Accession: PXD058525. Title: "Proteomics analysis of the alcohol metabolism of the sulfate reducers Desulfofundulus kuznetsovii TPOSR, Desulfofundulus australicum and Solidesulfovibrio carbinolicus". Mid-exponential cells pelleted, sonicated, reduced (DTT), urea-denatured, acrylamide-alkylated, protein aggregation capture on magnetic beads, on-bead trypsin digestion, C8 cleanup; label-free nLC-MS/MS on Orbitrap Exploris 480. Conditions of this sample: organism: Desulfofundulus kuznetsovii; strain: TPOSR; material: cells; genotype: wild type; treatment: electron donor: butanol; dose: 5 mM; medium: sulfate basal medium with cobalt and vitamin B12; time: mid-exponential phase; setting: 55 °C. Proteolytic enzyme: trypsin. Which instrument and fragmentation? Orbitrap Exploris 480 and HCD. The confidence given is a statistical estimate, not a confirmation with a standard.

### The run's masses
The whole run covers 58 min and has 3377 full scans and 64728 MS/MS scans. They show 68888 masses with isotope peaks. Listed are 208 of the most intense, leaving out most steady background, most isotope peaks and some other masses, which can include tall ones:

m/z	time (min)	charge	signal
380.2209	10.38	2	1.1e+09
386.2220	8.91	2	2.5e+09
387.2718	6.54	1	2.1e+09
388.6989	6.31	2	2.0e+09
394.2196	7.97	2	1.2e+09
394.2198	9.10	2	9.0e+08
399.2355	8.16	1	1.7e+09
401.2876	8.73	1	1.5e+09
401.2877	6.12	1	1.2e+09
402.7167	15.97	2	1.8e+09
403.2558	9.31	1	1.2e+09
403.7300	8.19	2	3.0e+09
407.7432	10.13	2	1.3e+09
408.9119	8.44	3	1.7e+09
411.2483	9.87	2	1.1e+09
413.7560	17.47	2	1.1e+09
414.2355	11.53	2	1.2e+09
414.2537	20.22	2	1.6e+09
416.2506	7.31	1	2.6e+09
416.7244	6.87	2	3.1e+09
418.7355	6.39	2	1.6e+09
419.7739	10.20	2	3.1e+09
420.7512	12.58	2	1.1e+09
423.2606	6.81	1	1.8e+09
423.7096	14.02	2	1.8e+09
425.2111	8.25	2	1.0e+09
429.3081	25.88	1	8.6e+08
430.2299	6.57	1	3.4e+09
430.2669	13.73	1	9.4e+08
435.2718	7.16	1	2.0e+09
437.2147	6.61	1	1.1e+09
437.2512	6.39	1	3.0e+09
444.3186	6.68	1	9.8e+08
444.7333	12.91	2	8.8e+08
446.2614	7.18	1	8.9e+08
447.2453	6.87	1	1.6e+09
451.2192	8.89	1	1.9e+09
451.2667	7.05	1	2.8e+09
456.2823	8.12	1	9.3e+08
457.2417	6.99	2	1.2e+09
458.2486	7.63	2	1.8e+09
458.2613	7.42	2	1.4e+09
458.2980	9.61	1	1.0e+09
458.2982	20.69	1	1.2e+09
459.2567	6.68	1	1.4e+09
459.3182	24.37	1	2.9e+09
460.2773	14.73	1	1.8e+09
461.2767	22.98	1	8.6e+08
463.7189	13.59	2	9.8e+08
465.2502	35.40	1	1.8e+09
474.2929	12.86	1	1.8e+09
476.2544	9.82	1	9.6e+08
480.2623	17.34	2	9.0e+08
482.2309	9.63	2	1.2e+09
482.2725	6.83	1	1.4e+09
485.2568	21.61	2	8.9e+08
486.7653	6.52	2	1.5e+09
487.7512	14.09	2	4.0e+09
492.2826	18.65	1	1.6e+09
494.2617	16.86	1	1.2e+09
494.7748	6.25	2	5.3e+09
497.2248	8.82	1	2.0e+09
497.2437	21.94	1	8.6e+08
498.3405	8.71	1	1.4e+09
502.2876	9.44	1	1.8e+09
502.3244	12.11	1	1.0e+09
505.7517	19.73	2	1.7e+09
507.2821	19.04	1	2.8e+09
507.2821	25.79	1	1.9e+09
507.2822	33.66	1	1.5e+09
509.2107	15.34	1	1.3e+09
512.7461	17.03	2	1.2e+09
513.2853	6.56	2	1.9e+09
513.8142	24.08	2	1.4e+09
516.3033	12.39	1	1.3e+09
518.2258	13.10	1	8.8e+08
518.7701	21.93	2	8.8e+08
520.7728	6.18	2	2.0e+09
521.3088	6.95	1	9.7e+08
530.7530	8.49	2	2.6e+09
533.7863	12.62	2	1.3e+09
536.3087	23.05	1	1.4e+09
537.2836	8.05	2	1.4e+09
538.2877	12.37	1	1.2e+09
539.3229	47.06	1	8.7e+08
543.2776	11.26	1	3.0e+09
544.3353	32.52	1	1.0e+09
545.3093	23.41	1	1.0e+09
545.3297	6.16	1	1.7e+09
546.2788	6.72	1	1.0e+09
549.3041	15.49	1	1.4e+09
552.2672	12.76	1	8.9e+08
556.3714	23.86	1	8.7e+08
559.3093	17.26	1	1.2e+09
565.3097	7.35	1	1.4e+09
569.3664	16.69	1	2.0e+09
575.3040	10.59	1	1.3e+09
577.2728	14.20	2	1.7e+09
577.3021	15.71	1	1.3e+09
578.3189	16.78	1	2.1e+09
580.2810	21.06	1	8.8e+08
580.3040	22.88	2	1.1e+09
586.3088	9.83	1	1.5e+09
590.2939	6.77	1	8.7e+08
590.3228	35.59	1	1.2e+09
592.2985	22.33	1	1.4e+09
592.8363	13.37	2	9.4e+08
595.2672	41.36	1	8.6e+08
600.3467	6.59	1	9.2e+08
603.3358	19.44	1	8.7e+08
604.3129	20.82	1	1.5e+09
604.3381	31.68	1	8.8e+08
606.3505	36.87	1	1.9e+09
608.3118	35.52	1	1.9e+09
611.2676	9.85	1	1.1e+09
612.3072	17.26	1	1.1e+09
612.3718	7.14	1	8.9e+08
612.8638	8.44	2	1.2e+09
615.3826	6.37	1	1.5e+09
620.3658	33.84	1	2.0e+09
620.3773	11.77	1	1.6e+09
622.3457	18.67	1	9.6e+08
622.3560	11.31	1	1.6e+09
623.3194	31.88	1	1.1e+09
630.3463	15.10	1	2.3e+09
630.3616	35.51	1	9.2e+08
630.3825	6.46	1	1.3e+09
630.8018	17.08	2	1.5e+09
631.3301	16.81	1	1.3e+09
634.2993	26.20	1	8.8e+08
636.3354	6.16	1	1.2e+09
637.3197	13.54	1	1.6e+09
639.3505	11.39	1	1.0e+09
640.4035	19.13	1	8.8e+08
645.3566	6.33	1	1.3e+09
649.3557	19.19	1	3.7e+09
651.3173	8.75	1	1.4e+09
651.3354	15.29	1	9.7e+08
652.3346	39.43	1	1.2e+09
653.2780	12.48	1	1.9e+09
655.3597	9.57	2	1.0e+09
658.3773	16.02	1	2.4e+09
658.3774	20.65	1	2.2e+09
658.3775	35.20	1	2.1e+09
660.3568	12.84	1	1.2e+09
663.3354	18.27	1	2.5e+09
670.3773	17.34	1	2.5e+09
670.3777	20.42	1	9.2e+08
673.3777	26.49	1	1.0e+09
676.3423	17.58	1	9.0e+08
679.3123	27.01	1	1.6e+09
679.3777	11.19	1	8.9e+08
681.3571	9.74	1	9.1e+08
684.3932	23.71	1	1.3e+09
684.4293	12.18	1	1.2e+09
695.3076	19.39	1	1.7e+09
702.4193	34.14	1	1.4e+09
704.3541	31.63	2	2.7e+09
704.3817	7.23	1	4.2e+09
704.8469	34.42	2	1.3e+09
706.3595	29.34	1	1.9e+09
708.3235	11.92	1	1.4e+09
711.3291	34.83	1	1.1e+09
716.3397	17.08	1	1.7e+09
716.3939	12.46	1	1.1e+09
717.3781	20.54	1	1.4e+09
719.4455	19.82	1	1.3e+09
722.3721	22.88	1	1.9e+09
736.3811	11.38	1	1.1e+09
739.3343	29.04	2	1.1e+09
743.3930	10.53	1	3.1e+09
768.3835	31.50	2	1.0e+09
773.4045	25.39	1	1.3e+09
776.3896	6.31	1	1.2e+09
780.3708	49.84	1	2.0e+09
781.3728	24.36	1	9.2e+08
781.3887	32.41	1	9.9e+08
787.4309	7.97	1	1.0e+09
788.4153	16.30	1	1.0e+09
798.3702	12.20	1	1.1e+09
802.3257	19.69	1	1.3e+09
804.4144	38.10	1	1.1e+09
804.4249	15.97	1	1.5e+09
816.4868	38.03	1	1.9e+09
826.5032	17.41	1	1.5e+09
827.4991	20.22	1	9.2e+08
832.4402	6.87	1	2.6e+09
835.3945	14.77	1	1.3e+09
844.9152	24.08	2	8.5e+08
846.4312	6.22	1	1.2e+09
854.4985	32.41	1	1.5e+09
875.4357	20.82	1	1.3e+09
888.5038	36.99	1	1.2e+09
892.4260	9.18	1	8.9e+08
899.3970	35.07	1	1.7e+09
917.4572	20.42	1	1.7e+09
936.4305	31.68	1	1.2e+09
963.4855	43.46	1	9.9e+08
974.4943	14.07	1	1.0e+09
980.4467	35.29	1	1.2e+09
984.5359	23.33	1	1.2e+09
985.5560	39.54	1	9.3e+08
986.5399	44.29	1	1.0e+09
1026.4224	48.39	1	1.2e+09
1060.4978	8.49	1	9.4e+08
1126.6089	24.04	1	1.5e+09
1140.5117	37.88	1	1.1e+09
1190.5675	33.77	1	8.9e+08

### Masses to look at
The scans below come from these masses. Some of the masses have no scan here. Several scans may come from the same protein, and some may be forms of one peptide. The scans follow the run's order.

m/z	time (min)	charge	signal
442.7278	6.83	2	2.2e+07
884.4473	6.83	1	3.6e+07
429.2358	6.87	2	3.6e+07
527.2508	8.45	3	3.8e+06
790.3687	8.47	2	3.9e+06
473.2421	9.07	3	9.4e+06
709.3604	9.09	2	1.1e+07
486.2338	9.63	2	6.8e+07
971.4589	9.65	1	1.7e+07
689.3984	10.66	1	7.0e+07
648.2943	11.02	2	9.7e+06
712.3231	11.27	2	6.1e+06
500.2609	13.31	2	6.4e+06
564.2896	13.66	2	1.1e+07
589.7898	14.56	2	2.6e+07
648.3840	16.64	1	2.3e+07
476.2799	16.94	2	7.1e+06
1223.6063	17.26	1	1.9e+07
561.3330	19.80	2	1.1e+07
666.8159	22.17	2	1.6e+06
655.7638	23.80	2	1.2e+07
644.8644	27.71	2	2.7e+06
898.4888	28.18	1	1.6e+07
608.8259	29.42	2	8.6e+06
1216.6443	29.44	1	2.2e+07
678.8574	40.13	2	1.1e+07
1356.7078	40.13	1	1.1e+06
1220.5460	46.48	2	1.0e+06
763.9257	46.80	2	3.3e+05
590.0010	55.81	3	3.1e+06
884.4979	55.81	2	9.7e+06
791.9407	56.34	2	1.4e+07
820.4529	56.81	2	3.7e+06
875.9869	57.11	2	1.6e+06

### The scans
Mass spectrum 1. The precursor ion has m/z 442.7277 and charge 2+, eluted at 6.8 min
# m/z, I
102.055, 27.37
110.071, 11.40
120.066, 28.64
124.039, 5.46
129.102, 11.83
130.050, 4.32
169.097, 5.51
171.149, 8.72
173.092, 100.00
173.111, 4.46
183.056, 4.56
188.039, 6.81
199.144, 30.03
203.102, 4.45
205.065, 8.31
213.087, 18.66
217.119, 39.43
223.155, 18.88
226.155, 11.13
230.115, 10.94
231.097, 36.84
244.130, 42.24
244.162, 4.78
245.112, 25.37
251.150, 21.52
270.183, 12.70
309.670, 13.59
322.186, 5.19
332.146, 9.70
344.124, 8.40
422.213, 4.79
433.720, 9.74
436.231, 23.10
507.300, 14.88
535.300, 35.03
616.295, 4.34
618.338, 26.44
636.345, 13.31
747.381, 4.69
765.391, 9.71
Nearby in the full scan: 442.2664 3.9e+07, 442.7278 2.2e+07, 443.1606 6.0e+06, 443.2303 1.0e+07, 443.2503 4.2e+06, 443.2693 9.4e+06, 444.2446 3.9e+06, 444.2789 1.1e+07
First choice: HIAGGVTET
Estimated confidence: almost certain, 99%
From: S-layer homology domain-containing protein (SAMN02745219_03213, A0A1M6LQ64, Desulfofundulus thermosubterraneus)
Matched peaks:
| m/z | ion |
|---|---|
| 102.06 | y1-H2O |
| 110.07 | imm. H |
| 120.07 | y1 |
| 223.16 | a2 |
| 231.10 | y2-H2O |
| 251.15 | b2 |
| 309.67 | b7-H2O(2+) |
| 322.19 | b3 |
| 332.15 | y3-H2O |
| 433.72 | precursor-H2O(2+) |
| 436.23 | b5 |
| 535.30 | b6 |
| 616.30 | y7-H2O |
| 618.34 | b7-H2O |
| 636.35 | b7 |
| 747.38 | y8 |
| 765.39 | b8 |

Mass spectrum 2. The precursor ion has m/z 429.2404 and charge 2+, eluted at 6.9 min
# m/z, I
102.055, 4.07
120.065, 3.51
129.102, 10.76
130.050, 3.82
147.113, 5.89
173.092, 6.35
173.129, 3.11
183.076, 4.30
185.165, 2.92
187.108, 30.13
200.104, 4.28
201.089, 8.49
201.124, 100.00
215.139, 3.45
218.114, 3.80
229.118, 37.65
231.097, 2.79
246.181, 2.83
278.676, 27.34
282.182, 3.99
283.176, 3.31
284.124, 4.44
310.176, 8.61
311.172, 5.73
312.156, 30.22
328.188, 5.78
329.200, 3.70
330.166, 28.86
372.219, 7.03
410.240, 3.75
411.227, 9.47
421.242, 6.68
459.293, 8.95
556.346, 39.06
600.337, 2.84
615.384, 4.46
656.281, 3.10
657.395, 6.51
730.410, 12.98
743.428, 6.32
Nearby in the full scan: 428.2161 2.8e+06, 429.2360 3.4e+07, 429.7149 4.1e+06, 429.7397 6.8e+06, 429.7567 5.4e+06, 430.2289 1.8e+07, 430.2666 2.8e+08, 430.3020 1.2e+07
First choice: EATPGGVVK
Estimated confidence: almost certain, 99%
From: Large ribosomal subunit protein uL14 (rplN, A0A1M6G8W2, Desulfofundulus thermosubterraneus)
Matched peaks:
| m/z | ion |
|---|---|
| 102.06 | a1 |
| 129.10 | y1-H2O |
| 147.11 | y1 |
| 173.09 | a2 |
| 183.08 | b2-H2O |
| 201.09 | b2 |
| 246.18 | y2 |
| 278.68 | y6(2+) |
| 284.12 | b3-H2O |
| 311.17 | int(PGGV) |
| 329.20 | y7(2+) |
| 410.24 | int(PGGVV) |
| 459.29 | y5 |
| 556.35 | y6 |
| 657.40 | y7 |

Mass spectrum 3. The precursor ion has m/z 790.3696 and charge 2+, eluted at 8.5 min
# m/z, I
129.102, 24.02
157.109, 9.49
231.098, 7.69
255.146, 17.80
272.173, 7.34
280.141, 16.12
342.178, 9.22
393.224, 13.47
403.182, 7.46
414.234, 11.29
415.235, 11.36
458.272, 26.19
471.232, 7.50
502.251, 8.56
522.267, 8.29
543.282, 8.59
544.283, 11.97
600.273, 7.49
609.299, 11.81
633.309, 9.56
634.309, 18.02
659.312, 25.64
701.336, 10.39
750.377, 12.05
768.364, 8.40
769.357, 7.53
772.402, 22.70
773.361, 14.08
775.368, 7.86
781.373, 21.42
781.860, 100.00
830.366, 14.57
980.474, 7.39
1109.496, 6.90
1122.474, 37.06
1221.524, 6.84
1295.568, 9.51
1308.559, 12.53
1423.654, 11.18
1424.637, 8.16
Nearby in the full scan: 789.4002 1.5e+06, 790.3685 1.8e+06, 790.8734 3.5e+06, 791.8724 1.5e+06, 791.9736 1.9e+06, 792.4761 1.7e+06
First choice: RQGEETEYEVSPR
Estimated confidence: almost certain, 99%
From: S-layer homology domain-containing protein (SAMN02745219_02941, A0A1M6KQ64, Desulfofundulus thermosubterraneus)
Matched peaks:
| m/z | ion |
|---|---|
| 157.11 | y1-H2O |
| 231.10 | int(ET) |
| 255.15 | y2-NH3 |
| 272.17 | y2 |
| 342.18 | y3-NH3 |
| 458.27 | y4 |
| 471.23 | b4 |
| 600.27 | b5 |
| 750.38 | y6 |
| 781.37 | precursor-H2O(2+) |
| 781.86 | precursor-NH3(2+) |
| 830.37 | b7 |
| 980.47 | y8 |
| 1109.50 | y9 |
| 1122.47 | b9 |
| 1221.52 | b10 |
| 1295.57 | y11 |
| 1308.56 | b11 |
| 1423.65 | y12 |

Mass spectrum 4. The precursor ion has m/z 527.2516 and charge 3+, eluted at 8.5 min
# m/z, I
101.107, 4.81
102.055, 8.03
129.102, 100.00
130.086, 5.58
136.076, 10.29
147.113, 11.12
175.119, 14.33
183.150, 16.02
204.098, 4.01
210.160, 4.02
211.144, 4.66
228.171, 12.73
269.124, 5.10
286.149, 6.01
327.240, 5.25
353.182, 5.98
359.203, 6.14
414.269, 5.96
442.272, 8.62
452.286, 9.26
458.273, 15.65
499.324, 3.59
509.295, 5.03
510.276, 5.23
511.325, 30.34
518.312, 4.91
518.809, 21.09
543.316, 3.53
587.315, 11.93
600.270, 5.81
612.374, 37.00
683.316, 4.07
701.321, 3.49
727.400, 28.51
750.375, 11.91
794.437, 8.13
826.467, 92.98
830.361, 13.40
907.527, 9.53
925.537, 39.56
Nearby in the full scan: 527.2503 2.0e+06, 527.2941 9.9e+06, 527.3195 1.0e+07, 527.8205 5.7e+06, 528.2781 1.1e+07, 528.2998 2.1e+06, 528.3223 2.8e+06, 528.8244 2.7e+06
The same neutral mass as scan 3, at another charge and at about the same time. Shared peaks include scan 3's b5, b7, y4 and y6.
First choice: RQGEETEYEVSPR
Estimated confidence: almost certain, 99%
From: S-layer homology domain-containing protein (SAMN02745219_02941, A0A1M6KQ64, Desulfofundulus thermosubterraneus)
Matched peaks:
| m/z | ion |
|---|---|
| 102.06 | imm. E |
| 136.08 | imm. Y |
| 175.12 | y1 |
| 359.20 | y3 |
| 458.27 | y4 |
| 587.32 | y5 |
| 600.27 | b5 |
| 683.32 | b6-H2O |
| 701.32 | b6 |
| 750.38 | y6 |
| 830.36 | b7 |

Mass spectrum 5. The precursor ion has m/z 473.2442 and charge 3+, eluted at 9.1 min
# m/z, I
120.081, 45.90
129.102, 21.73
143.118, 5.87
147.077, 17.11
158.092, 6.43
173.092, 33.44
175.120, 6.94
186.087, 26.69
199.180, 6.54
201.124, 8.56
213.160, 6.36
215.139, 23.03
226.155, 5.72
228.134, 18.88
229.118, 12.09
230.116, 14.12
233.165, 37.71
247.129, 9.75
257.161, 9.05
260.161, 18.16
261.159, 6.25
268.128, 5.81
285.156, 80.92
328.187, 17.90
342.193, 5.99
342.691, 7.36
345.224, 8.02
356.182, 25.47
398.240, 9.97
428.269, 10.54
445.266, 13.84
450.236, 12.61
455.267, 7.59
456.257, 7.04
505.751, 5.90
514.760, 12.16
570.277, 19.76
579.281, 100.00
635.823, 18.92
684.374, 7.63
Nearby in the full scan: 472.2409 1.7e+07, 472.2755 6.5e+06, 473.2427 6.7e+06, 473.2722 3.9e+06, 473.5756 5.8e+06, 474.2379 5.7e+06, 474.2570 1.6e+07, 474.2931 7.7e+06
First choice: FIEETTGPDRPR
Estimated confidence: highly likely, 90%
From: DUF499 domain-containing protein (GFC01_12375, A0A6N7ISI3, Desulfofundulus thermobenzoicus)
Matched peaks:
| m/z | ion |
|---|---|
| 120.08 | imm. F |
| 158.09 | y1-NH3 |
| 175.12 | y1 |
| 233.17 | a2 |
| 261.16 | b2 |
| 428.27 | y3 |
| 450.24 | y8(2+) |
| 505.75 | y9-H2O(2+) |
| 514.76 | y9(2+) |
| 570.28 | y10-H2O(2+) |
| 579.28 | y10(2+) |
| 635.82 | y11(2+) |

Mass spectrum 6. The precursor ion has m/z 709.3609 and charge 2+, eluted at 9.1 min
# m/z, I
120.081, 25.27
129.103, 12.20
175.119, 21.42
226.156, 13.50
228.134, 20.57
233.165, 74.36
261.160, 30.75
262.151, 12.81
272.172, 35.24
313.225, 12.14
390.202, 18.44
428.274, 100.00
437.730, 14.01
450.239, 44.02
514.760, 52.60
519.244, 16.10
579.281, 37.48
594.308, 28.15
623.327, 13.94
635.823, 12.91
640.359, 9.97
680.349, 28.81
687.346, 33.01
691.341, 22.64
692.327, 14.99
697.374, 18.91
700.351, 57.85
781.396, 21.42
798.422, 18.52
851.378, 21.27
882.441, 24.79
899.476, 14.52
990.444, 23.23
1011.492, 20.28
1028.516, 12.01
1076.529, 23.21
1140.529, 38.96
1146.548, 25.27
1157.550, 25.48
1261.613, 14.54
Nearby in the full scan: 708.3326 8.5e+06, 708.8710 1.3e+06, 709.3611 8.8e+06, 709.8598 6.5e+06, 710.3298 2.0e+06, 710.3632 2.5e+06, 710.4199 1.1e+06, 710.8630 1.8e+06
The same neutral mass as scan 5, in a different charge state and at about the same time. Recurring here: scan 5's b2, y1, y3, y8(2+), y9(2+), y10(2+) and y11(2+).
First choice: FIEETTGPDRPR
Estimated confidence: almost certain, 99%
From: DUF499 domain-containing protein (GFC01_12375, A0A6N7ISI3, Desulfofundulus thermobenzoicus)
Matched peaks:
| m/z | ion |
|---|---|
| 120.08 | imm. F |
| 175.12 | y1 |
| 233.17 | a2 |
| 261.16 | b2 |
| 272.17 | y2 |
| 390.20 | b3 |
| 428.27 | y3 |
| 450.24 | y8(2+) |
| 514.76 | y9(2+) |
| 519.24 | b4 |
| 579.28 | y10(2+) |
| 623.33 | y5-NH3 |
| 635.82 | y11(2+) |
| 640.36 | y5 |
| 680.35 | y6-NH3 |
| 697.37 | y6 |
| 700.35 | precursor-H2O(2+) |
| 781.40 | y7-NH3 |
| 798.42 | y7 |
| 882.44 | y8-NH3 |
| 899.48 | y8 |
| 990.44 | b9 |
| 1011.49 | y9-NH3 |
| 1028.52 | y9 |
| 1140.53 | y10-NH3 |
| 1146.55 | b10 |
| 1157.55 | y10 |

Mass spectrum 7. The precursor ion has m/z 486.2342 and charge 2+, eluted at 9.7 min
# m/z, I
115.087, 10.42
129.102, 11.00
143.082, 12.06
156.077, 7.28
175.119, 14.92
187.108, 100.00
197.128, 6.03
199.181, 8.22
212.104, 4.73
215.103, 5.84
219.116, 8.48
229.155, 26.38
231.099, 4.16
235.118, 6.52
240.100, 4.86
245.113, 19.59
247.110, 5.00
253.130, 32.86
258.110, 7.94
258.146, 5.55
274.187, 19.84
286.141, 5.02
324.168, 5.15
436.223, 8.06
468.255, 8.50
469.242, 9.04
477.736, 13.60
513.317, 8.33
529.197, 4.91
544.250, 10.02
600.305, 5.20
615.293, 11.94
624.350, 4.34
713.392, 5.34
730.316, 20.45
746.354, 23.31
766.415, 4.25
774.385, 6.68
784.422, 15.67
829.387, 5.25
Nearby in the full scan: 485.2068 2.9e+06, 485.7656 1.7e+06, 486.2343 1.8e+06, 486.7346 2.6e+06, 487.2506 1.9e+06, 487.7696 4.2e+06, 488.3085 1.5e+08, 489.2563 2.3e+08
First choice: AAVDAGYAPH
Estimated confidence: almost certain, 99%
From: Electron transfer flavoprotein alpha subunit apoprotein (SAMN02745218_00591, A0A1M4UX23, Desulfofundulus australicus)
Matched peaks:
| m/z | ion |
|---|---|
| 115.09 | a2 |
| 143.08 | b2 |
| 156.08 | y1 |
| 235.12 | y2-H2O |
| 253.13 | y2 |
| 286.14 | int(AVD) |
| 324.17 | y3 |
| 544.25 | y5 |
| 615.29 | y6 |
| 730.32 | y7 |
| 829.39 | y8 |

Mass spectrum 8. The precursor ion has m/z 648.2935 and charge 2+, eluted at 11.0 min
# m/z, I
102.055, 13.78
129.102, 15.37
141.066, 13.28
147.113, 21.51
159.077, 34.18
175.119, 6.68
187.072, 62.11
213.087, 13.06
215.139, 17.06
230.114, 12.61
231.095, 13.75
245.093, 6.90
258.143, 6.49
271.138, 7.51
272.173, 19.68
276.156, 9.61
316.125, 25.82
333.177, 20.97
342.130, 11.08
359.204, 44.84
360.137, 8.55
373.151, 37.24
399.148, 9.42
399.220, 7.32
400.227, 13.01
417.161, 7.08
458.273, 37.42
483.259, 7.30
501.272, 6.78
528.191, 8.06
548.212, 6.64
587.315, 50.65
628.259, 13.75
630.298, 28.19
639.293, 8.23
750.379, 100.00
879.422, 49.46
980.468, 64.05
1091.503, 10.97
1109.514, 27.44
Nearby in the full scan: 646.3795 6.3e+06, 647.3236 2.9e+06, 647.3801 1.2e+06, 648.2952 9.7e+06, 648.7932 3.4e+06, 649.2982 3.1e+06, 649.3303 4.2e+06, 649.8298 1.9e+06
Relative to scan 3, the neutral mass is about 284.15 Da lighter. Recurring here: that scan's y2, y4, y6, y8 and y9.
First choice: GEETEYEVSPR
Estimated confidence: almost certain, 99%
From: S-layer homology domain-containing protein (SAMN02745219_02941, A0A1M6KQ64, Desulfofundulus thermosubterraneus)
Matched peaks:
| m/z | ion |
|---|---|
| 102.06 | imm. E |
| 159.08 | a2 |
| 175.12 | y1 |
| 187.07 | b2 |
| 272.17 | y2 |
| 342.13 | int(EET-H2O) |
| 359.20 | y3 |
| 360.14 | int(EET) |
| 399.15 | b4-H2O |
| 417.16 | b4 |
| 458.27 | y4 |
| 528.19 | b5-H2O |
| 587.32 | y5 |
| 750.38 | y6 |
| 879.42 | y7 |
| 980.47 | y8 |
| 1091.50 | y9-H2O |
| 1109.51 | y9 |

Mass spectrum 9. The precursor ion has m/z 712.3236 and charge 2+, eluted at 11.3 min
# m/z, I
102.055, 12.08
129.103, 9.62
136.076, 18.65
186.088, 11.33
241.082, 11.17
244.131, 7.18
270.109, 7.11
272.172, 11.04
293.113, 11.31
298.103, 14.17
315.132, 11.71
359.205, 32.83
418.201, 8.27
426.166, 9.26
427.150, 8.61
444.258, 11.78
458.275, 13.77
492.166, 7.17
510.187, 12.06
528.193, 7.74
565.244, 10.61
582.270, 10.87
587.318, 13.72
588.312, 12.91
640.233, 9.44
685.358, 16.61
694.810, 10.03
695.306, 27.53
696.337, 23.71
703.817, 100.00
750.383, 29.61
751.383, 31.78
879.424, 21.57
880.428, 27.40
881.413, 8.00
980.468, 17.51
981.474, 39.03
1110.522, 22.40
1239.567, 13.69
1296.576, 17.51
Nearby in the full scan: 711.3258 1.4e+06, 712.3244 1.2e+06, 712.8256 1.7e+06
Compared with scan 8, this peptide measures about 128.06 Da heavier. Shared peaks include that scan's y2, y3, y4, y5, y6, y7 and y8. Shifted by that mass: that scan's b2 to 315.13 (b3 here).
First choice: QGEETEYEVSPR
Estimated confidence: almost certain, 99%
From: S-layer homology domain-containing protein (SAMN02745219_02941, A0A1M6KQ64, Desulfofundulus thermosubterraneus)
Matched peaks:
| m/z | ion |
|---|---|
| 102.06 | imm. E |
| 136.08 | imm. Y |
| 186.09 | b2 |
| 272.17 | y2 |
| 293.11 | int(EY) |
| 298.10 | b3-NH3 |
| 315.13 | b3 |
| 359.21 | y3 |
| 426.17 | b4-H2O |
| 427.15 | b4-NH3 |
| 458.28 | y4 |
| 528.19 | b5-NH3 |
| 587.32 | y5 |
| 703.82 | precursor-NH3(2+) |
| 750.38 | y6 |
| 879.42 | y7 |
| 980.47 | y8 |

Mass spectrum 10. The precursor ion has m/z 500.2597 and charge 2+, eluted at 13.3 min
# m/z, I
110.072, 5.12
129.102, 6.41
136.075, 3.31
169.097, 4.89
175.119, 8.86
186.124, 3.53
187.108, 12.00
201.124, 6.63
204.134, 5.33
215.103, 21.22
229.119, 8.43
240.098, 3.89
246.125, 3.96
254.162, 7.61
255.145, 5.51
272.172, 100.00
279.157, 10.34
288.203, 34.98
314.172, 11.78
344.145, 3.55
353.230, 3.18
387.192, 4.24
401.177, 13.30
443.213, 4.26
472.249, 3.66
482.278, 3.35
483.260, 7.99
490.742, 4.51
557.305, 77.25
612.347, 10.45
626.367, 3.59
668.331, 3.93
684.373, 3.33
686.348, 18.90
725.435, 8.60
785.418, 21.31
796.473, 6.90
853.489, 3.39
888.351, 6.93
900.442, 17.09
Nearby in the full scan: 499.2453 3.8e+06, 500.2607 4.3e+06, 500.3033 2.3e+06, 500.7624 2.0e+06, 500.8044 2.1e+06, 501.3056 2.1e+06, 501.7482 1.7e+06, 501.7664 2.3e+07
First choice: VDVEPGDIR
Estimated confidence: almost certain, 99%
From: Electron transfer flavoprotein alpha subunit apoprotein (SAMN02745218_00591, A0A1M4UX23, Desulfofundulus australicus)
Matched peaks:
| m/z | ion |
|---|---|
| 175.12 | y1 |
| 187.11 | a2 |
| 201.12 | int(VE-CO) |
| 215.10 | b2 |
| 229.12 | int(VE) |
| 279.16 | y5(2+) |
| 288.20 | y2 |
| 314.17 | b3 |
| 344.15 | int(DVE) |
| 443.21 | b4 |
| 557.31 | y5 |
| 668.33 | y6-H2O |
| 686.35 | y6 |
| 785.42 | y7 |
| 900.44 | y8 |

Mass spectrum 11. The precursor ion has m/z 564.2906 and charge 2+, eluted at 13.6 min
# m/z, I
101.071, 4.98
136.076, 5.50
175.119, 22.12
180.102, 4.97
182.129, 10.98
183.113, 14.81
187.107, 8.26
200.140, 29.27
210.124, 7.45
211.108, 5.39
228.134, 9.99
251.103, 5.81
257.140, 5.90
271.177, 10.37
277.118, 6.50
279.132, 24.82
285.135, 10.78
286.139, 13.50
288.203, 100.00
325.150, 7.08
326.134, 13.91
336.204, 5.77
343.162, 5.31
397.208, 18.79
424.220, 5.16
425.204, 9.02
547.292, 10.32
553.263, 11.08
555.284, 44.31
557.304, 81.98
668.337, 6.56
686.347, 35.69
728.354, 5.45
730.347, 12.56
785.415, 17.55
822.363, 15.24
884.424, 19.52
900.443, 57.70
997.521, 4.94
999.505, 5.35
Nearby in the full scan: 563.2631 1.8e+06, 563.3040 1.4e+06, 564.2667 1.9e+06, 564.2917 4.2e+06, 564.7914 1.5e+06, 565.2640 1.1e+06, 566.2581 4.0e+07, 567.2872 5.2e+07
Compared with scan 10, the neutral mass is about 128.06 Da heavier. Shared peaks include that scan's y1, y2, y5, y6, y7 and y8. Moved by the same mass: that scan's b2 to 343.16 (b3 here).
First choice: QVDVEPGDIR
Estimated confidence: almost certain, 99%
From: Electron transfer flavoprotein alpha subunit apoprotein (SAMN02745218_00591, A0A1M4UX23, Desulfofundulus australicus)
Matched peaks:
| m/z | ion |
|---|---|
| 101.07 | a1 |
| 175.12 | y1 |
| 200.14 | a2 |
| 210.12 | b2-H2O |
| 211.11 | b2-NH3 |
| 228.13 | b2 |
| 271.18 | y2-NH3 |
| 286.14 | int(GDI) |
| 288.20 | y2 |
| 325.15 | b3-H2O |
| 326.13 | b3-NH3 |
| 343.16 | b3 |
| 424.22 | b4-H2O |
| 425.20 | b4-NH3 |
| 553.26 | b5-H2O |
| 555.28 | precursor-H2O(2+) |
| 557.30 | y5 |
| 686.35 | y6 |
| 785.42 | y7 |
| 822.36 | b8-H2O |
| 900.44 | y8 |
| 999.51 | y9 |

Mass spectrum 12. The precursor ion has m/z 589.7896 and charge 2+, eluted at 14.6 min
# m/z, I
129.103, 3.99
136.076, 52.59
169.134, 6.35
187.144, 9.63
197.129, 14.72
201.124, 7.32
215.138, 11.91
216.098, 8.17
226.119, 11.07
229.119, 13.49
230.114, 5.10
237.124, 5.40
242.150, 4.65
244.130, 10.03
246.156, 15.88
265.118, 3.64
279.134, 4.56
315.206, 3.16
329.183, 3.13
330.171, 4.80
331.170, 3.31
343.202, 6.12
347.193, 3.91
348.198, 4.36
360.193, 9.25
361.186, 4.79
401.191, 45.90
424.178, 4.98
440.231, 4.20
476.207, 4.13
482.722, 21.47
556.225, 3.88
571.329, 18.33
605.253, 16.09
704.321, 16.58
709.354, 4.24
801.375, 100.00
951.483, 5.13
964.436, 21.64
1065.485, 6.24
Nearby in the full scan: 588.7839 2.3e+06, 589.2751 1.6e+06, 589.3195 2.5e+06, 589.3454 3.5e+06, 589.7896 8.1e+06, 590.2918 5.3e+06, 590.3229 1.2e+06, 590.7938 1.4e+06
First choice: LTYPVEDDAR
Estimated confidence: almost certain, 99%
From: S-layer homology domain-containing protein (SAMN02745219_02941, A0A1M6KQ64, Desulfofundulus thermosubterraneus)
Matched peaks:
| m/z | ion |
|---|---|
| 136.08 | imm. Y |
| 187.14 | a2 |
| 197.13 | b2-H2O |
| 201.12 | int(VE-CO) |
| 215.14 | b2 |
| 229.12 | int(VE) |
| 237.12 | int(TY-CO) |
| 246.16 | y2 |
| 265.12 | int(TY) |
| 360.19 | b3-H2O |
| 361.19 | y3 |
| 401.19 | y7(2+) |
| 476.21 | y4 |
| 482.72 | y8(2+) |
| 556.23 | int(PVEDD) |
| 605.25 | y5 |
| 704.32 | y6 |
| 801.38 | y7 |
| 964.44 | y8 |
| 1065.49 | y9 |

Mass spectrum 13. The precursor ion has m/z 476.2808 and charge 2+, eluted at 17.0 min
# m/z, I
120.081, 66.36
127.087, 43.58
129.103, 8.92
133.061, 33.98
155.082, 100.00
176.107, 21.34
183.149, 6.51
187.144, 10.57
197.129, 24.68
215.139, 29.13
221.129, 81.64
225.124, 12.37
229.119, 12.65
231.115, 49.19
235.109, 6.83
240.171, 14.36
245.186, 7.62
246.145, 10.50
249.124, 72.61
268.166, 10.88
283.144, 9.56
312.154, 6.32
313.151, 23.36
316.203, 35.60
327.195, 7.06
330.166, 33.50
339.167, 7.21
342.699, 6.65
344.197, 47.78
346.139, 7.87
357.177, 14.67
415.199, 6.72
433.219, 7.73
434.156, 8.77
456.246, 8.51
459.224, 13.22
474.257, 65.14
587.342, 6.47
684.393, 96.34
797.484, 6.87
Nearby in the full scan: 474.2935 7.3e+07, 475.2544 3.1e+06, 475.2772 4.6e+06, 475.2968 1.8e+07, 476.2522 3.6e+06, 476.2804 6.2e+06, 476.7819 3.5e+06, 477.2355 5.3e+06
First choice: GPIPLPTEK
Estimated confidence: almost certain, 98%
From: Small ribosomal subunit protein uS10 (rpsJ, A0A1M6G7F8, Desulfofundulus thermosubterraneus)
Matched peaks:
| m/z | ion |
|---|---|
| 127.09 | a2 |
| 129.10 | y1-H2O |
| 155.08 | b2 |
| 229.12 | y4-NH3(2+) |
| 240.17 | a3 |
| 268.17 | b3 |
| 342.70 | y6(2+) |
| 456.25 | y4-H2O |
| 474.26 | y4 |
| 587.34 | y5 |
| 684.39 | y6 |
| 797.48 | y7 |

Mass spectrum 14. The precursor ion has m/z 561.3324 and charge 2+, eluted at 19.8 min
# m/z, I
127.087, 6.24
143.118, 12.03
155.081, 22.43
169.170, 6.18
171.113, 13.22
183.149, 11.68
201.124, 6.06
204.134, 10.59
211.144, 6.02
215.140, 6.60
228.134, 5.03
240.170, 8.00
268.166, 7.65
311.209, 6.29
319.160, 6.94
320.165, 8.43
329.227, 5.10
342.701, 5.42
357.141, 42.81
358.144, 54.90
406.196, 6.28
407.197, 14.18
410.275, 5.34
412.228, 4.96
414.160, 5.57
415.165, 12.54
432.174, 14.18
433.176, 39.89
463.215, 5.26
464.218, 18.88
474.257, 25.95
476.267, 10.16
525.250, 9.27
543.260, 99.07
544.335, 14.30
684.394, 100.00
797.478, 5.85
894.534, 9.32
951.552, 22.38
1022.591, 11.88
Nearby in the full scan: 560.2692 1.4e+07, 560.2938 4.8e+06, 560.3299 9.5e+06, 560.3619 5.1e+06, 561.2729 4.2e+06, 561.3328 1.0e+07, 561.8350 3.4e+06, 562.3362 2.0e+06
Against scan 13, the neutral mass is about 170.10 Da heavier. The peaks in common include scan 13's y4, y6, y6(2+) and y7.
First choice: VAGPIPLPTEK
Estimated confidence: almost certain, 99%
From: Small ribosomal subunit protein uS10 (rpsJ, A0A1M6G7F8, Desulfofundulus thermosubterraneus)
Matched peaks:
| m/z | ion |
|---|---|
| 143.12 | a2 |
| 171.11 | b2 |
| 228.13 | b3 |
| 268.17 | int(GPI) |
| 342.70 | y6(2+) |
| 474.26 | y4 |
| 684.39 | y6 |
| 797.48 | y7 |
| 894.53 | y8 |
| 951.55 | y9 |
| 1022.59 | y10 |

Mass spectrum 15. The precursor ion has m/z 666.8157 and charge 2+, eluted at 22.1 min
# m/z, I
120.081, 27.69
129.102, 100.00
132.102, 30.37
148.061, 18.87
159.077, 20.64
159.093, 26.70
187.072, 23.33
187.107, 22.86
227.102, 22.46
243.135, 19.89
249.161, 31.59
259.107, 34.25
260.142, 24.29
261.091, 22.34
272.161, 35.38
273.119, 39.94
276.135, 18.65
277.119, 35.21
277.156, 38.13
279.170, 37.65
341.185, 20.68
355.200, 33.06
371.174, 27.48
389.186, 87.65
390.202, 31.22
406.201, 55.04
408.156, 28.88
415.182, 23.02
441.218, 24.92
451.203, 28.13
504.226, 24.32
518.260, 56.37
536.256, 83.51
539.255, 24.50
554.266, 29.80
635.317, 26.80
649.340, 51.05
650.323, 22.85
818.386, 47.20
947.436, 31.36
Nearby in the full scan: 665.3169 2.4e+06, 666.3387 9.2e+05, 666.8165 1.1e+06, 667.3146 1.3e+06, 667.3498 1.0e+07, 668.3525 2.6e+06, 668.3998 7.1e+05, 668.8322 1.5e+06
First choice: TGNLEGEKPMWA
Estimated confidence: almost certain, 99%
From: Thiamine thiazole synthase (thi4, A0A1M6K7G9, Desulfofundulus thermosubterraneus)
Matched peaks:
| m/z | ion |
|---|---|
| 159.08 | b2 |
| 159.09 | imm. W |
| 273.12 | b3 |
| 276.14 | y2 |
| 355.20 | int(EKP) |
| 406.20 | b8-H2O(2+) |
| 415.18 | int(PMW) |
| 504.23 | y4 |
| 818.39 | y7 |
| 947.44 | y8 |

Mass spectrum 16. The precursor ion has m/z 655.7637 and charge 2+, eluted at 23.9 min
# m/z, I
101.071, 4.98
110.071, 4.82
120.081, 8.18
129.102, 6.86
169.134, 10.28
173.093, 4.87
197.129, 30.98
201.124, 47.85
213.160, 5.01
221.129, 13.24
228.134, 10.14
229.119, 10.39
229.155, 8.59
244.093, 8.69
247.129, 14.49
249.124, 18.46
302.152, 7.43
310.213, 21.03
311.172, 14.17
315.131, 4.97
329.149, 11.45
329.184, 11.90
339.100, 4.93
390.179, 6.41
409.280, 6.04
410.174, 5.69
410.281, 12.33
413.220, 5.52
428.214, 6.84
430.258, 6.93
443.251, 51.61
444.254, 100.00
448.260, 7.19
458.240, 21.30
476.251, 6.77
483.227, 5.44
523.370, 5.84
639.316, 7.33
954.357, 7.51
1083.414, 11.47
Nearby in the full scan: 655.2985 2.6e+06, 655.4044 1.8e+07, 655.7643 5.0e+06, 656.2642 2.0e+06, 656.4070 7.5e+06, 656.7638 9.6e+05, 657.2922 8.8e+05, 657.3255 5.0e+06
First choice: DIEDDGEFHYA
Estimated confidence: less likely, 35%
From: DUF499 domain-containing protein (GFC01_12375, A0A6N7ISI3, Desulfofundulus thermobenzoicus), if the peptide is right
Matched peaks:
| m/z | ion |
|---|---|
| 110.07 | imm. H |
| 120.08 | imm. F |
| 201.12 | a2 |
| 229.12 | b2 |
| 390.18 | y3 |

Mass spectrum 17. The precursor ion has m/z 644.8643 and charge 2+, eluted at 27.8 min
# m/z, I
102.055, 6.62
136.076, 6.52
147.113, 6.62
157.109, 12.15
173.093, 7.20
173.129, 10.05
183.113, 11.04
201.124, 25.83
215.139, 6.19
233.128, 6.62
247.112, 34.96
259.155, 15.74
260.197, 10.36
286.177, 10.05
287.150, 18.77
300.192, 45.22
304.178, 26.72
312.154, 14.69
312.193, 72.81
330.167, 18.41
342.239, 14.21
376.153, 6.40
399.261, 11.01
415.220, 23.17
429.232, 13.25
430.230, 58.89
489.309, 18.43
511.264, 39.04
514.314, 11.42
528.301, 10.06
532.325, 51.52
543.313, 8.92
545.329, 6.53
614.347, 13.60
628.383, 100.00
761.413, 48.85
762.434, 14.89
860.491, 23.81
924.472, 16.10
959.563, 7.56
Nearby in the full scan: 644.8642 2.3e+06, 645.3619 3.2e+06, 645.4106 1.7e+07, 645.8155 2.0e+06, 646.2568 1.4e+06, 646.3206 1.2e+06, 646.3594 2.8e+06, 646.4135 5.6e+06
First choice: VTEVVFAIPADK
Estimated confidence: almost certain, 99%
From: S-layer homology domain-containing protein (SAMN02745219_03213, A0A1M6LQ64, Desulfofundulus thermosubterraneus)
Matched peaks:
| m/z | ion |
|---|---|
| 102.06 | imm. E |
| 147.11 | y1 |
| 173.13 | a2 |
| 183.11 | b2-H2O |
| 201.12 | b2 |
| 312.15 | b3-H2O |
| 330.17 | b3 |
| 429.23 | b4 |
| 430.23 | y4 |
| 528.30 | b5 |
| 543.31 | y5 |
| 614.35 | y6 |
| 761.41 | y7 |
| 860.49 | y8 |
| 959.56 | y9 |

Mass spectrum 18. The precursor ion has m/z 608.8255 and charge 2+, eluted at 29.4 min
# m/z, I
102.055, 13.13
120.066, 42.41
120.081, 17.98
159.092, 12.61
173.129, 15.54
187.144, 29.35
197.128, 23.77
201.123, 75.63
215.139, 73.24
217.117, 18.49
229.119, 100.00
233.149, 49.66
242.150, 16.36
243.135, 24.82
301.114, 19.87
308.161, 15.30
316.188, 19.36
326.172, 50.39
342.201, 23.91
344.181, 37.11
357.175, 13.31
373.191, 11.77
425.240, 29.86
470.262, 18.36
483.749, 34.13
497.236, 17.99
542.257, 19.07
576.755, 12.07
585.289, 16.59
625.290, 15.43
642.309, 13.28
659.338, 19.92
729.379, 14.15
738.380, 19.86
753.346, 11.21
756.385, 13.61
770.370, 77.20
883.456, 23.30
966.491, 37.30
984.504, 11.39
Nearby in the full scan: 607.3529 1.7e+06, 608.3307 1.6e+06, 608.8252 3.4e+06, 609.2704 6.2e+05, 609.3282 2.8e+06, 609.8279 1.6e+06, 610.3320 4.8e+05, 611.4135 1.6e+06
First choice: VELQDGQITLT
Estimated confidence: almost certain, 99%
From: Electron transfer flavoprotein alpha subunit apoprotein (SAMN02745218_00591, A0A1M4UX23, Desulfofundulus australicus)
Matched peaks:
| m/z | ion |
|---|---|
| 102.06 | y1-H2O |
| 120.07 | y1 |
| 201.12 | a2 |
| 215.14 | y2-H2O |
| 229.12 | b2 |
| 233.15 | y2 |
| 242.15 | int(LQ) |
| 243.14 | int(EL) |
| 301.11 | int(QDG) |
| 316.19 | y3-H2O |
| 342.20 | b3 |
| 357.18 | int(LQD) |
| 470.26 | b4 |
| 585.29 | b5 |
| 625.29 | b6-NH3 |
| 642.31 | b6 |
| 729.38 | y7-H2O |
| 753.35 | b7-NH3 |
| 770.37 | b7 |
| 883.46 | b8 |
| 966.49 | b9-H2O |
| 984.50 | b9 |

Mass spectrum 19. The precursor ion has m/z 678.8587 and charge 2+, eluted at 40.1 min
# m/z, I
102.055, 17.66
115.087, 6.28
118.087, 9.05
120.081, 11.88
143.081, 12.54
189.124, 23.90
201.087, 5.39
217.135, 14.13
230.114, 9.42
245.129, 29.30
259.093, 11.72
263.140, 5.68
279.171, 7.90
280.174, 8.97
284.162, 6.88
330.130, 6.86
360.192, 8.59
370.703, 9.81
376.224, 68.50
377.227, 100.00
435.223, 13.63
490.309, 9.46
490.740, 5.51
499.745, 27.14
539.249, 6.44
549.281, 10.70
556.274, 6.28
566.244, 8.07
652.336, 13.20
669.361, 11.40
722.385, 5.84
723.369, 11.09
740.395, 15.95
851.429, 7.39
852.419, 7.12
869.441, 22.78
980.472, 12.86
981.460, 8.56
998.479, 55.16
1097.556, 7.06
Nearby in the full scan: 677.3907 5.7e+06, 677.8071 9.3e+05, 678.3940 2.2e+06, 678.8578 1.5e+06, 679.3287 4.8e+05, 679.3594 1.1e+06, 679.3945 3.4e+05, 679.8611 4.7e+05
First choice: QLADQLAEEVAAV
Estimated confidence: almost certain, 99%
From: Electron transfer flavoprotein alpha subunit apoprotein (SAMN02745218_00591, A0A1M4UX23, Desulfofundulus australicus)
Matched peaks:
| m/z | ion |
|---|---|
| 102.06 | imm. E |
| 118.09 | y1 |
| 189.12 | y2 |
| 330.13 | int(AEE) |
| 539.25 | b5-NH3 |
| 556.27 | b5 |
| 652.34 | b6-NH3 |
| 669.36 | b6 |
| 722.39 | b7-H2O |
| 723.37 | b7-NH3 |
| 740.40 | b7 |
| 851.43 | b8-H2O |
| 852.42 | b8-NH3 |
| 869.44 | b8 |
| 980.47 | b9-H2O |
| 981.46 | b9-NH3 |
| 998.48 | b9 |
| 1097.56 | b10 |

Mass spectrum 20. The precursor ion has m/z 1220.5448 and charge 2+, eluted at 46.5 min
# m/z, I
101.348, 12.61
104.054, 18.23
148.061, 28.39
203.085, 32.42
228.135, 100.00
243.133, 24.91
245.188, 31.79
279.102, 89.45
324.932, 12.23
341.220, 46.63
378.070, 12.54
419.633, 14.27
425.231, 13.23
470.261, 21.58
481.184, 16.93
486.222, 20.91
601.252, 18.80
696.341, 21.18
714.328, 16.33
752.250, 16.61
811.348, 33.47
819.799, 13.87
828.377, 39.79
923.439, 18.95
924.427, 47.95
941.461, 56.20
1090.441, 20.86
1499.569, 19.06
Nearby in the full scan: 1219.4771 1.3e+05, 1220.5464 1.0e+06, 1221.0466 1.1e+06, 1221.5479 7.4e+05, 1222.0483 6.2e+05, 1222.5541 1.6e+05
First choice: none found

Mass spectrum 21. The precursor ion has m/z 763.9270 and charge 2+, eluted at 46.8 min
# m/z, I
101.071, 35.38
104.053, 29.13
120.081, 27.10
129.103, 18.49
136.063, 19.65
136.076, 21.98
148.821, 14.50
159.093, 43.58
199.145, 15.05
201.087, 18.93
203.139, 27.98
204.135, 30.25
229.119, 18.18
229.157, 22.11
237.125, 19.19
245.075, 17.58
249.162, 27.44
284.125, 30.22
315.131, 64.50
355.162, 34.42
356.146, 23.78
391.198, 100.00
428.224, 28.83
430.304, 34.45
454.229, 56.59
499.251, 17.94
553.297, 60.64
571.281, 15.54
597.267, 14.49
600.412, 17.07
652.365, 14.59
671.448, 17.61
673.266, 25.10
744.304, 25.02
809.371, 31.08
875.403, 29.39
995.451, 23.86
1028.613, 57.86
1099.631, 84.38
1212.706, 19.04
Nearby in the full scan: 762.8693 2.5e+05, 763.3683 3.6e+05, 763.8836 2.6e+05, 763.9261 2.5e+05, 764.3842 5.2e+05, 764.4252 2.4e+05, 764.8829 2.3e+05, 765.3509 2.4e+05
First choice: ADQLAEEVAAVIIGK
Estimated confidence: almost certain, 99%
From: Electron transfer flavoprotein alpha subunit apoprotein (SAMN02745218_00591, A0A1M4UX23, Desulfofundulus australicus)
Matched peaks:
| m/z | ion |
|---|---|
| 101.07 | imm. Q |
| 129.10 | y1-H2O |
| 204.14 | y2 |
| 315.13 | b3 |
| 430.30 | y4 |
| 499.25 | b5 |
| 600.41 | y6 |
| 671.45 | y7 |
| 1028.61 | y10 |
| 1099.63 | y11 |
| 1212.71 | y12 |

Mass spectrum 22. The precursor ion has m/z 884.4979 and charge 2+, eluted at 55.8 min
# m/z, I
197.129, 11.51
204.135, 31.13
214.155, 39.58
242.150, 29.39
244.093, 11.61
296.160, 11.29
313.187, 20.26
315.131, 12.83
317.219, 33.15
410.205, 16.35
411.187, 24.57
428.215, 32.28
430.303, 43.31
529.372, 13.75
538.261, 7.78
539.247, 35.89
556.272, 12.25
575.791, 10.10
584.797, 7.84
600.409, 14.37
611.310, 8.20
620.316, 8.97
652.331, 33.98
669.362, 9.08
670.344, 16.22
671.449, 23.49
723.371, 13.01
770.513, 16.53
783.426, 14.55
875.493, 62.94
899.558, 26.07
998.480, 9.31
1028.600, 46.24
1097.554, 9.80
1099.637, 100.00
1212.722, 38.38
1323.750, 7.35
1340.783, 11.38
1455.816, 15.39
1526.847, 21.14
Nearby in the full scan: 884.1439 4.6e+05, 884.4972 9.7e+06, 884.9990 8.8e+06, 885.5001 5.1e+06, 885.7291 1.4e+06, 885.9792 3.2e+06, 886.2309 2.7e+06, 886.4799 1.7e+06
Against scan 21, the neutral mass is about 241.14 Da heavier. Shared peaks include that scan's y2, y4, y6, y7, y10, y11 and y12. Moved by the same mass: scan 21's b3 to 556.27 (b5 here).
First choice: QLADQLAEEVAAVIIGK
Estimated confidence: almost certain, 99%
From: Electron transfer flavoprotein alpha subunit apoprotein (SAMN02745218_00591, A0A1M4UX23, Desulfofundulus australicus)
Matched peaks:
| m/z | ion |
|---|---|
| 204.14 | y2 |
| 214.16 | a2 |
| 242.15 | b2 |
| 244.09 | int(DQ) |
| 296.16 | b3-NH3 |
| 313.19 | b3 |
| 315.13 | int(ADQ) |
| 317.22 | y3 |
| 410.21 | b4-H2O |
| 411.19 | b4-NH3 |
| 428.22 | b4 |
| 430.30 | y4 |
| 529.37 | y5 |
| 538.26 | b5-H2O |
| 539.25 | b5-NH3 |
| 556.27 | b5 |
| 600.41 | y6 |
| 652.33 | b6-NH3 |
| 669.36 | b6 |
| 671.45 | y7 |
| 723.37 | b7-NH3 |
| 770.51 | y8 |
| 875.49 | precursor-H2O(2+) |
| 899.56 | y9 |
| 998.48 | b9 |
| 1028.60 | y10 |
| 1097.55 | b10 |
| 1099.64 | y11 |
| 1212.72 | y12 |
| 1323.75 | y13-NH3 |
| 1340.78 | y13 |
| 1455.82 | y14 |
| 1526.85 | y15 |

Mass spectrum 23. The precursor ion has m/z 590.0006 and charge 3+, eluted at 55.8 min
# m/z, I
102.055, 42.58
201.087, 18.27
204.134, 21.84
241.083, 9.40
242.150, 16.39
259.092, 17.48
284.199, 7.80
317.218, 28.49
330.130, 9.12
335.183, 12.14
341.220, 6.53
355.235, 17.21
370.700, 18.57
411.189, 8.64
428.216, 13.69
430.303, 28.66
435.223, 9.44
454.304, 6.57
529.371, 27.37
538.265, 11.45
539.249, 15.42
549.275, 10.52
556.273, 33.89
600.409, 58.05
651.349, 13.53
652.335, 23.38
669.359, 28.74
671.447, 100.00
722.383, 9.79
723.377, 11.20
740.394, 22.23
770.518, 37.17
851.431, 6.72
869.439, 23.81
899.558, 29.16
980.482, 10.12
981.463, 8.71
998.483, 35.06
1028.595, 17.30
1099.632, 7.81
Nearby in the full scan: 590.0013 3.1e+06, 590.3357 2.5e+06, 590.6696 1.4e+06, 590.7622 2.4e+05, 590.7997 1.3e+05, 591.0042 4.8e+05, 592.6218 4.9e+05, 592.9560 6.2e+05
Same neutral mass as scan 22, in a different charge state and at about the same time. Shared peaks include scan 22's y4, y5, y6, y7, y8, y9, y10 and y11.
First choice: QLADQLAEEVAAVIIGK
Estimated confidence: almost certain, 99%
From: Electron transfer flavoprotein alpha subunit apoprotein (SAMN02745218_00591, A0A1M4UX23, Desulfofundulus australicus)
Matched peaks:
| m/z | ion |
|---|---|
| 102.06 | imm. E |
| 201.09 | int(AE) |
| 204.13 | y2 |
| 241.08 | int(EE-H2O) |
| 242.15 | b2 |
| 259.09 | int(EE) |
| 284.20 | int(AVI) |
| 317.22 | y3 |
| 330.13 | int(AEE) |
| 341.22 | int(VAAV) |
| 355.24 | int(AAVI) |
| 411.19 | b4-NH3 |
| 428.22 | b4 |
| 430.30 | y4 |
| 529.37 | y5 |
| 538.27 | b5-H2O |
| 539.25 | b5-NH3 |
| 556.27 | b5 |
| 600.41 | y6 |
| 651.35 | b6-H2O |
| 652.34 | b6-NH3 |
| 669.36 | b6 |
| 671.45 | y7 |
| 722.38 | b7-H2O |
| 723.38 | b7-NH3 |
| 740.39 | b7 |
| 770.52 | y8 |
| 851.43 | b8-H2O |
| 869.44 | b8 |
| 899.56 | y9 |
| 980.48 | b9-H2O |
| 981.46 | b9-NH3 |
| 998.48 | b9 |
| 1028.60 | y10 |
| 1099.63 | y11 |

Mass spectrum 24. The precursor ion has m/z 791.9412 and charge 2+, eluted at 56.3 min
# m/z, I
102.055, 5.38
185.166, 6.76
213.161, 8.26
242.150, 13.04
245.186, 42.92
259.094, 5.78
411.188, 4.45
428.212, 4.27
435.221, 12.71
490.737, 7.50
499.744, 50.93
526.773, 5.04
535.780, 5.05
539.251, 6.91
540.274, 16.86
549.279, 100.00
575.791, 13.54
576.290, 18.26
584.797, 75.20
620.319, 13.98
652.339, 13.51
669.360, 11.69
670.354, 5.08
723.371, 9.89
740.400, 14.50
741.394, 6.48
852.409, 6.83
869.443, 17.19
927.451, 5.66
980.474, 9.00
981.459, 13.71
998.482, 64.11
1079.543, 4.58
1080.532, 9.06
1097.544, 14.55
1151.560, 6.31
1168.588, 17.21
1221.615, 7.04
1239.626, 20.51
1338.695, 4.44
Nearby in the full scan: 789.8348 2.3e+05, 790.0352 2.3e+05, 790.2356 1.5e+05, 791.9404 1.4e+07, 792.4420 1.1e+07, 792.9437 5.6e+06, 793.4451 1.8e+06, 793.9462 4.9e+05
Compared with scan 23, this peptide measures about 185.11 Da lighter. The peaks in common include scan 23's b2, b4, b6, b7, b8 and b9. Moved by the same mass: that scan's y4 to 245.19 (y2 here).
First choice: QLADQLAEEVAAVII
Estimated confidence: almost certain, 99%
From: Electron transfer flavoprotein alpha subunit apoprotein (SAMN02745218_00591, A0A1M4UX23, Desulfofundulus australicus)
Matched peaks:
| m/z | ion |
|---|---|
| 102.06 | imm. E |
| 185.17 | int(VI-CO) |
| 213.16 | int(VI) |
| 242.15 | b2 |
| 245.19 | y2 |
| 259.09 | int(EE) |
| 411.19 | b4-NH3 |
| 428.21 | b4 |
| 539.25 | b5-NH3 |
| 652.34 | b6-NH3 |
| 669.36 | b6 |
| 723.37 | b7-NH3 |
| 740.40 | b7 |
| 852.41 | b8-NH3 |
| 869.44 | b8 |
| 980.47 | b9-H2O |
| 981.46 | b9-NH3 |
| 998.48 | b9 |
| 1079.54 | b10-H2O |
| 1080.53 | b10-NH3 |
| 1097.54 | b10 |
| 1151.56 | b11-NH3 |
| 1168.59 | b11 |
| 1221.62 | b12-H2O |
| 1239.63 | b12 |
| 1338.70 | b13 |

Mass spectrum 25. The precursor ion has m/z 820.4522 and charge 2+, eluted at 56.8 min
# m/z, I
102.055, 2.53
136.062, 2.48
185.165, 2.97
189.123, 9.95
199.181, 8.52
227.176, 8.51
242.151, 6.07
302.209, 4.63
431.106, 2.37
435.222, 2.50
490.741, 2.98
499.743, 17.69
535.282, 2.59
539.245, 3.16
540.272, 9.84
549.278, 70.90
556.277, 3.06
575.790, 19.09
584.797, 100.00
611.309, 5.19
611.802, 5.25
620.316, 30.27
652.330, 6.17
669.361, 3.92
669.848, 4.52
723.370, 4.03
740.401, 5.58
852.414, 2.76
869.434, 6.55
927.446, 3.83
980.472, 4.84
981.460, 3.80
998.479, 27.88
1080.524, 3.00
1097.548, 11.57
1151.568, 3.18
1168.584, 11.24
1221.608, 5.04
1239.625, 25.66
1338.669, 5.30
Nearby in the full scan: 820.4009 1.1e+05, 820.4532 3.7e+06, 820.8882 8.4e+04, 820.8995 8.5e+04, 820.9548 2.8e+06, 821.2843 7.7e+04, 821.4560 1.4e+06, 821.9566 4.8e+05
Relative to scan 24, the neutral mass is about 57.02 Da heavier. The peaks in common include scan 24's b2, b6, b7, b8, b9, b10, b11 and b12. Moved by the same mass: scan 24's y2 to 302.21 (y3 here).
First choice: QLADQLAEEVAAVIIG
Estimated confidence: almost certain, 99%
From: Electron transfer flavoprotein alpha subunit apoprotein (SAMN02745218_00591, A0A1M4UX23, Desulfofundulus australicus)
Matched peaks:
| m/z | ion |
|---|---|
| 102.06 | imm. E |
| 189.12 | y2 |
| 242.15 | b2 |
| 302.21 | y3 |
| 539.25 | b5-NH3 |
| 556.28 | b5 |
| 652.33 | b6-NH3 |
| 669.36 | b6 |
| 723.37 | b7-NH3 |
| 740.40 | b7 |
| 852.41 | b8-NH3 |
| 869.43 | b8 |
| 980.47 | b9-H2O |
| 981.46 | b9-NH3 |
| 998.48 | b9 |
| 1080.52 | b10-NH3 |
| 1097.55 | b10 |
| 1151.57 | b11-NH3 |
| 1168.58 | b11 |
| 1221.61 | b12-H2O |
| 1239.63 | b12 |

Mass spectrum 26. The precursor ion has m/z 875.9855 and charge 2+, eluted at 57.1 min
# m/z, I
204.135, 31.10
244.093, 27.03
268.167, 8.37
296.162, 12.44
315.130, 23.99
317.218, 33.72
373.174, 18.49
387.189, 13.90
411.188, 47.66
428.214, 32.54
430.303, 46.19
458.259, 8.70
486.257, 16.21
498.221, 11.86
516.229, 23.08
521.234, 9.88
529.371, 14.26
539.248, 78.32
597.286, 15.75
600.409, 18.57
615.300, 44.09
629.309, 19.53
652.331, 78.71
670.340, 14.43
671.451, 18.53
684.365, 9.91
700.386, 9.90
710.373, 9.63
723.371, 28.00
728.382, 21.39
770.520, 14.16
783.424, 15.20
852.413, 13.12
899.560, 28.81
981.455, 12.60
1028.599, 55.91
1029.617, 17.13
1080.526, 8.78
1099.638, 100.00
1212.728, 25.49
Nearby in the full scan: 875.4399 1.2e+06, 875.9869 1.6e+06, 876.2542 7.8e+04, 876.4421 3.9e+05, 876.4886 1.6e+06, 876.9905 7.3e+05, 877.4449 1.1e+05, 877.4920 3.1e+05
Compared with scan 23, this peptide measures about 17.02 Da lighter. Recurring here: scan 23's y4, y5, y6, y7, y8, y9, y10 and y11. Moved by the same mass: that scan's b4 to 411.19, b5 to 539.25, b6 to 652.33, b7 to 723.37, b8 to 852.41.
First choice: [-17.0265]-QLADQLAEEVAAVIIGK
Estimated confidence: almost certain, 99%
From: Electron transfer flavoprotein alpha subunit apoprotein (SAMN02745218_00591, A0A1M4UX23, Desulfofundulus australicus)
Matched peaks:
| m/z | ion |
|---|---|
| 204.14 | y2 |
| 244.09 | int(DQ) |
| 268.17 | a3 |
| 296.16 | b3 |
| 315.13 | int(ADQ) |
| 317.22 | y3 |
| 411.19 | b4 |
| 428.21 | int(LADQ) |
| 430.30 | y4 |
| 521.23 | b5-H2O |
| 529.37 | y5 |
| 539.25 | b5 |
| 600.41 | y6 |
| 652.33 | b6 |
| 671.45 | y7 |
| 723.37 | b7 |
| 770.52 | y8 |
| 852.41 | b8 |
| 899.56 | y9 |
| 981.46 | b9 |
| 1028.60 | y10 |
| 1080.53 | b10 |
| 1099.64 | y11 |
| 1212.73 | y12 |

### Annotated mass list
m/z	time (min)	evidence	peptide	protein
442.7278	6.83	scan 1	HIAGGVTET	S-layer homology domain-containing protein (A0A1M6LQ64)
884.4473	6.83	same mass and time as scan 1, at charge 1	HIAGGVTET	S-layer homology domain-containing protein (A0A1M6LQ64)
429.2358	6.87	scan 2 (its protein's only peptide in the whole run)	EATPGGVVK	rplN (rests on one peptide)
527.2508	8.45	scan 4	RQGEETEYEVSPR	S-layer homology domain-containing protein (A0A1M6KQ64)
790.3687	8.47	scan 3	RQGEETEYEVSPR	S-layer homology domain-containing protein (A0A1M6KQ64)
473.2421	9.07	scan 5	FIEETTGPDRPR	DUF499 domain-containing protein (A0A6N7ISI3)
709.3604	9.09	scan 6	FIEETTGPDRPR	DUF499 domain-containing protein (A0A6N7ISI3)
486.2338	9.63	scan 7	AAVDAGYAPH	Electron transfer flavoprotein alpha subunit apoprotein (A0A1M4UX23)
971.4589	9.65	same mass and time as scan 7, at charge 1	AAVDAGYAPH	Electron transfer flavoprotein alpha subunit apoprotein (A0A1M4UX23)
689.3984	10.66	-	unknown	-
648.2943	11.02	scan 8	GEETEYEVSPR	S-layer homology domain-containing protein (A0A1M6KQ64)
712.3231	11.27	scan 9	QGEETEYEVSPR	S-layer homology domain-containing protein (A0A1M6KQ64)
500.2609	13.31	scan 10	VDVEPGDIR	Electron transfer flavoprotein alpha subunit apoprotein (A0A1M4UX23)
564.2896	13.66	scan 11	QVDVEPGDIR	Electron transfer flavoprotein alpha subunit apoprotein (A0A1M4UX23)
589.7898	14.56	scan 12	LTYPVEDDAR	S-layer homology domain-containing protein (A0A1M6KQ64)
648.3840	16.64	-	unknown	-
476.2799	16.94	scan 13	GPIPLPTEK	rpsJ
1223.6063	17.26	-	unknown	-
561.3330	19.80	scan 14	VAGPIPLPTEK	rpsJ
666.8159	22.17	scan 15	TGNLEGEKPMWA	thi4
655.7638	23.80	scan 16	DIEDDGEFHYA (only a guess)	DUF499 domain-containing protein (A0A6N7ISI3), if the peptide is right
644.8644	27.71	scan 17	VTEVVFAIPADK	S-layer homology domain-containing protein (A0A1M6LQ64)
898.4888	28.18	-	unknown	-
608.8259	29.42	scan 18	VELQDGQITLT	Electron transfer flavoprotein alpha subunit apoprotein (A0A1M4UX23)
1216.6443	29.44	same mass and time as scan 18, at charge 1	VELQDGQITLT	Electron transfer flavoprotein alpha subunit apoprotein (A0A1M4UX23)
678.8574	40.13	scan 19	QLADQLAEEVAAV	Electron transfer flavoprotein alpha subunit apoprotein (A0A1M4UX23)
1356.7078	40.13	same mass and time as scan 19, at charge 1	QLADQLAEEVAAV	Electron transfer flavoprotein alpha subunit apoprotein (A0A1M4UX23)
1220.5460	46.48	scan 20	unknown	-
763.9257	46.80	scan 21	ADQLAEEVAAVIIGK	Electron transfer flavoprotein alpha subunit apoprotein (A0A1M4UX23)
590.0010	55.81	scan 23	QLADQLAEEVAAVIIGK	Electron transfer flavoprotein alpha subunit apoprotein (A0A1M4UX23)
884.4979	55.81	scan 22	QLADQLAEEVAAVIIGK	Electron transfer flavoprotein alpha subunit apoprotein (A0A1M4UX23)
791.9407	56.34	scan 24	QLADQLAEEVAAVII	Electron transfer flavoprotein alpha subunit apoprotein (A0A1M4UX23)
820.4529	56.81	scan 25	QLADQLAEEVAAVIIG	Electron transfer flavoprotein alpha subunit apoprotein (A0A1M4UX23)
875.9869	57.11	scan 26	[-17.0265]-QLADQLAEEVAAVIIGK	Electron transfer flavoprotein alpha subunit apoprotein (A0A1M4UX23)

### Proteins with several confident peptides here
- Scans 1 and 17: 2 peptides of S-layer homology domain-containing protein (SAMN02745219_03213, A0A1M6LQ64, Desulfofundulus thermosubterraneus). These scans cover residues 442-453 and 633-641 of its 800 residues.
- Scans 3, 4, 8, 9 and 12: 4 peptides of S-layer homology domain-containing protein (SAMN02745219_02941, A0A1M6KQ64, Desulfofundulus thermosubterraneus). These scans cover residues 323-332 and 388-400 of its 657 residues.
- Scans 7, 10, 11, 18, 19, 21, 22, 23, 24, 25 and 26: 9 peptides of Electron transfer flavoprotein alpha subunit apoprotein (SAMN02745218_00591, A0A1M4UX23, Desulfofundulus australicus). These scans cover residues 29-45, 124-134, 178-187 and 241-250 of its 331 residues.
- Scans 13 and 14: 2 peptides of Small ribosomal subunit protein uS10 (rpsJ, A0A1M6G7F8, Desulfofundulus thermosubterraneus). These scans cover residues 36-46 of its 102 residues.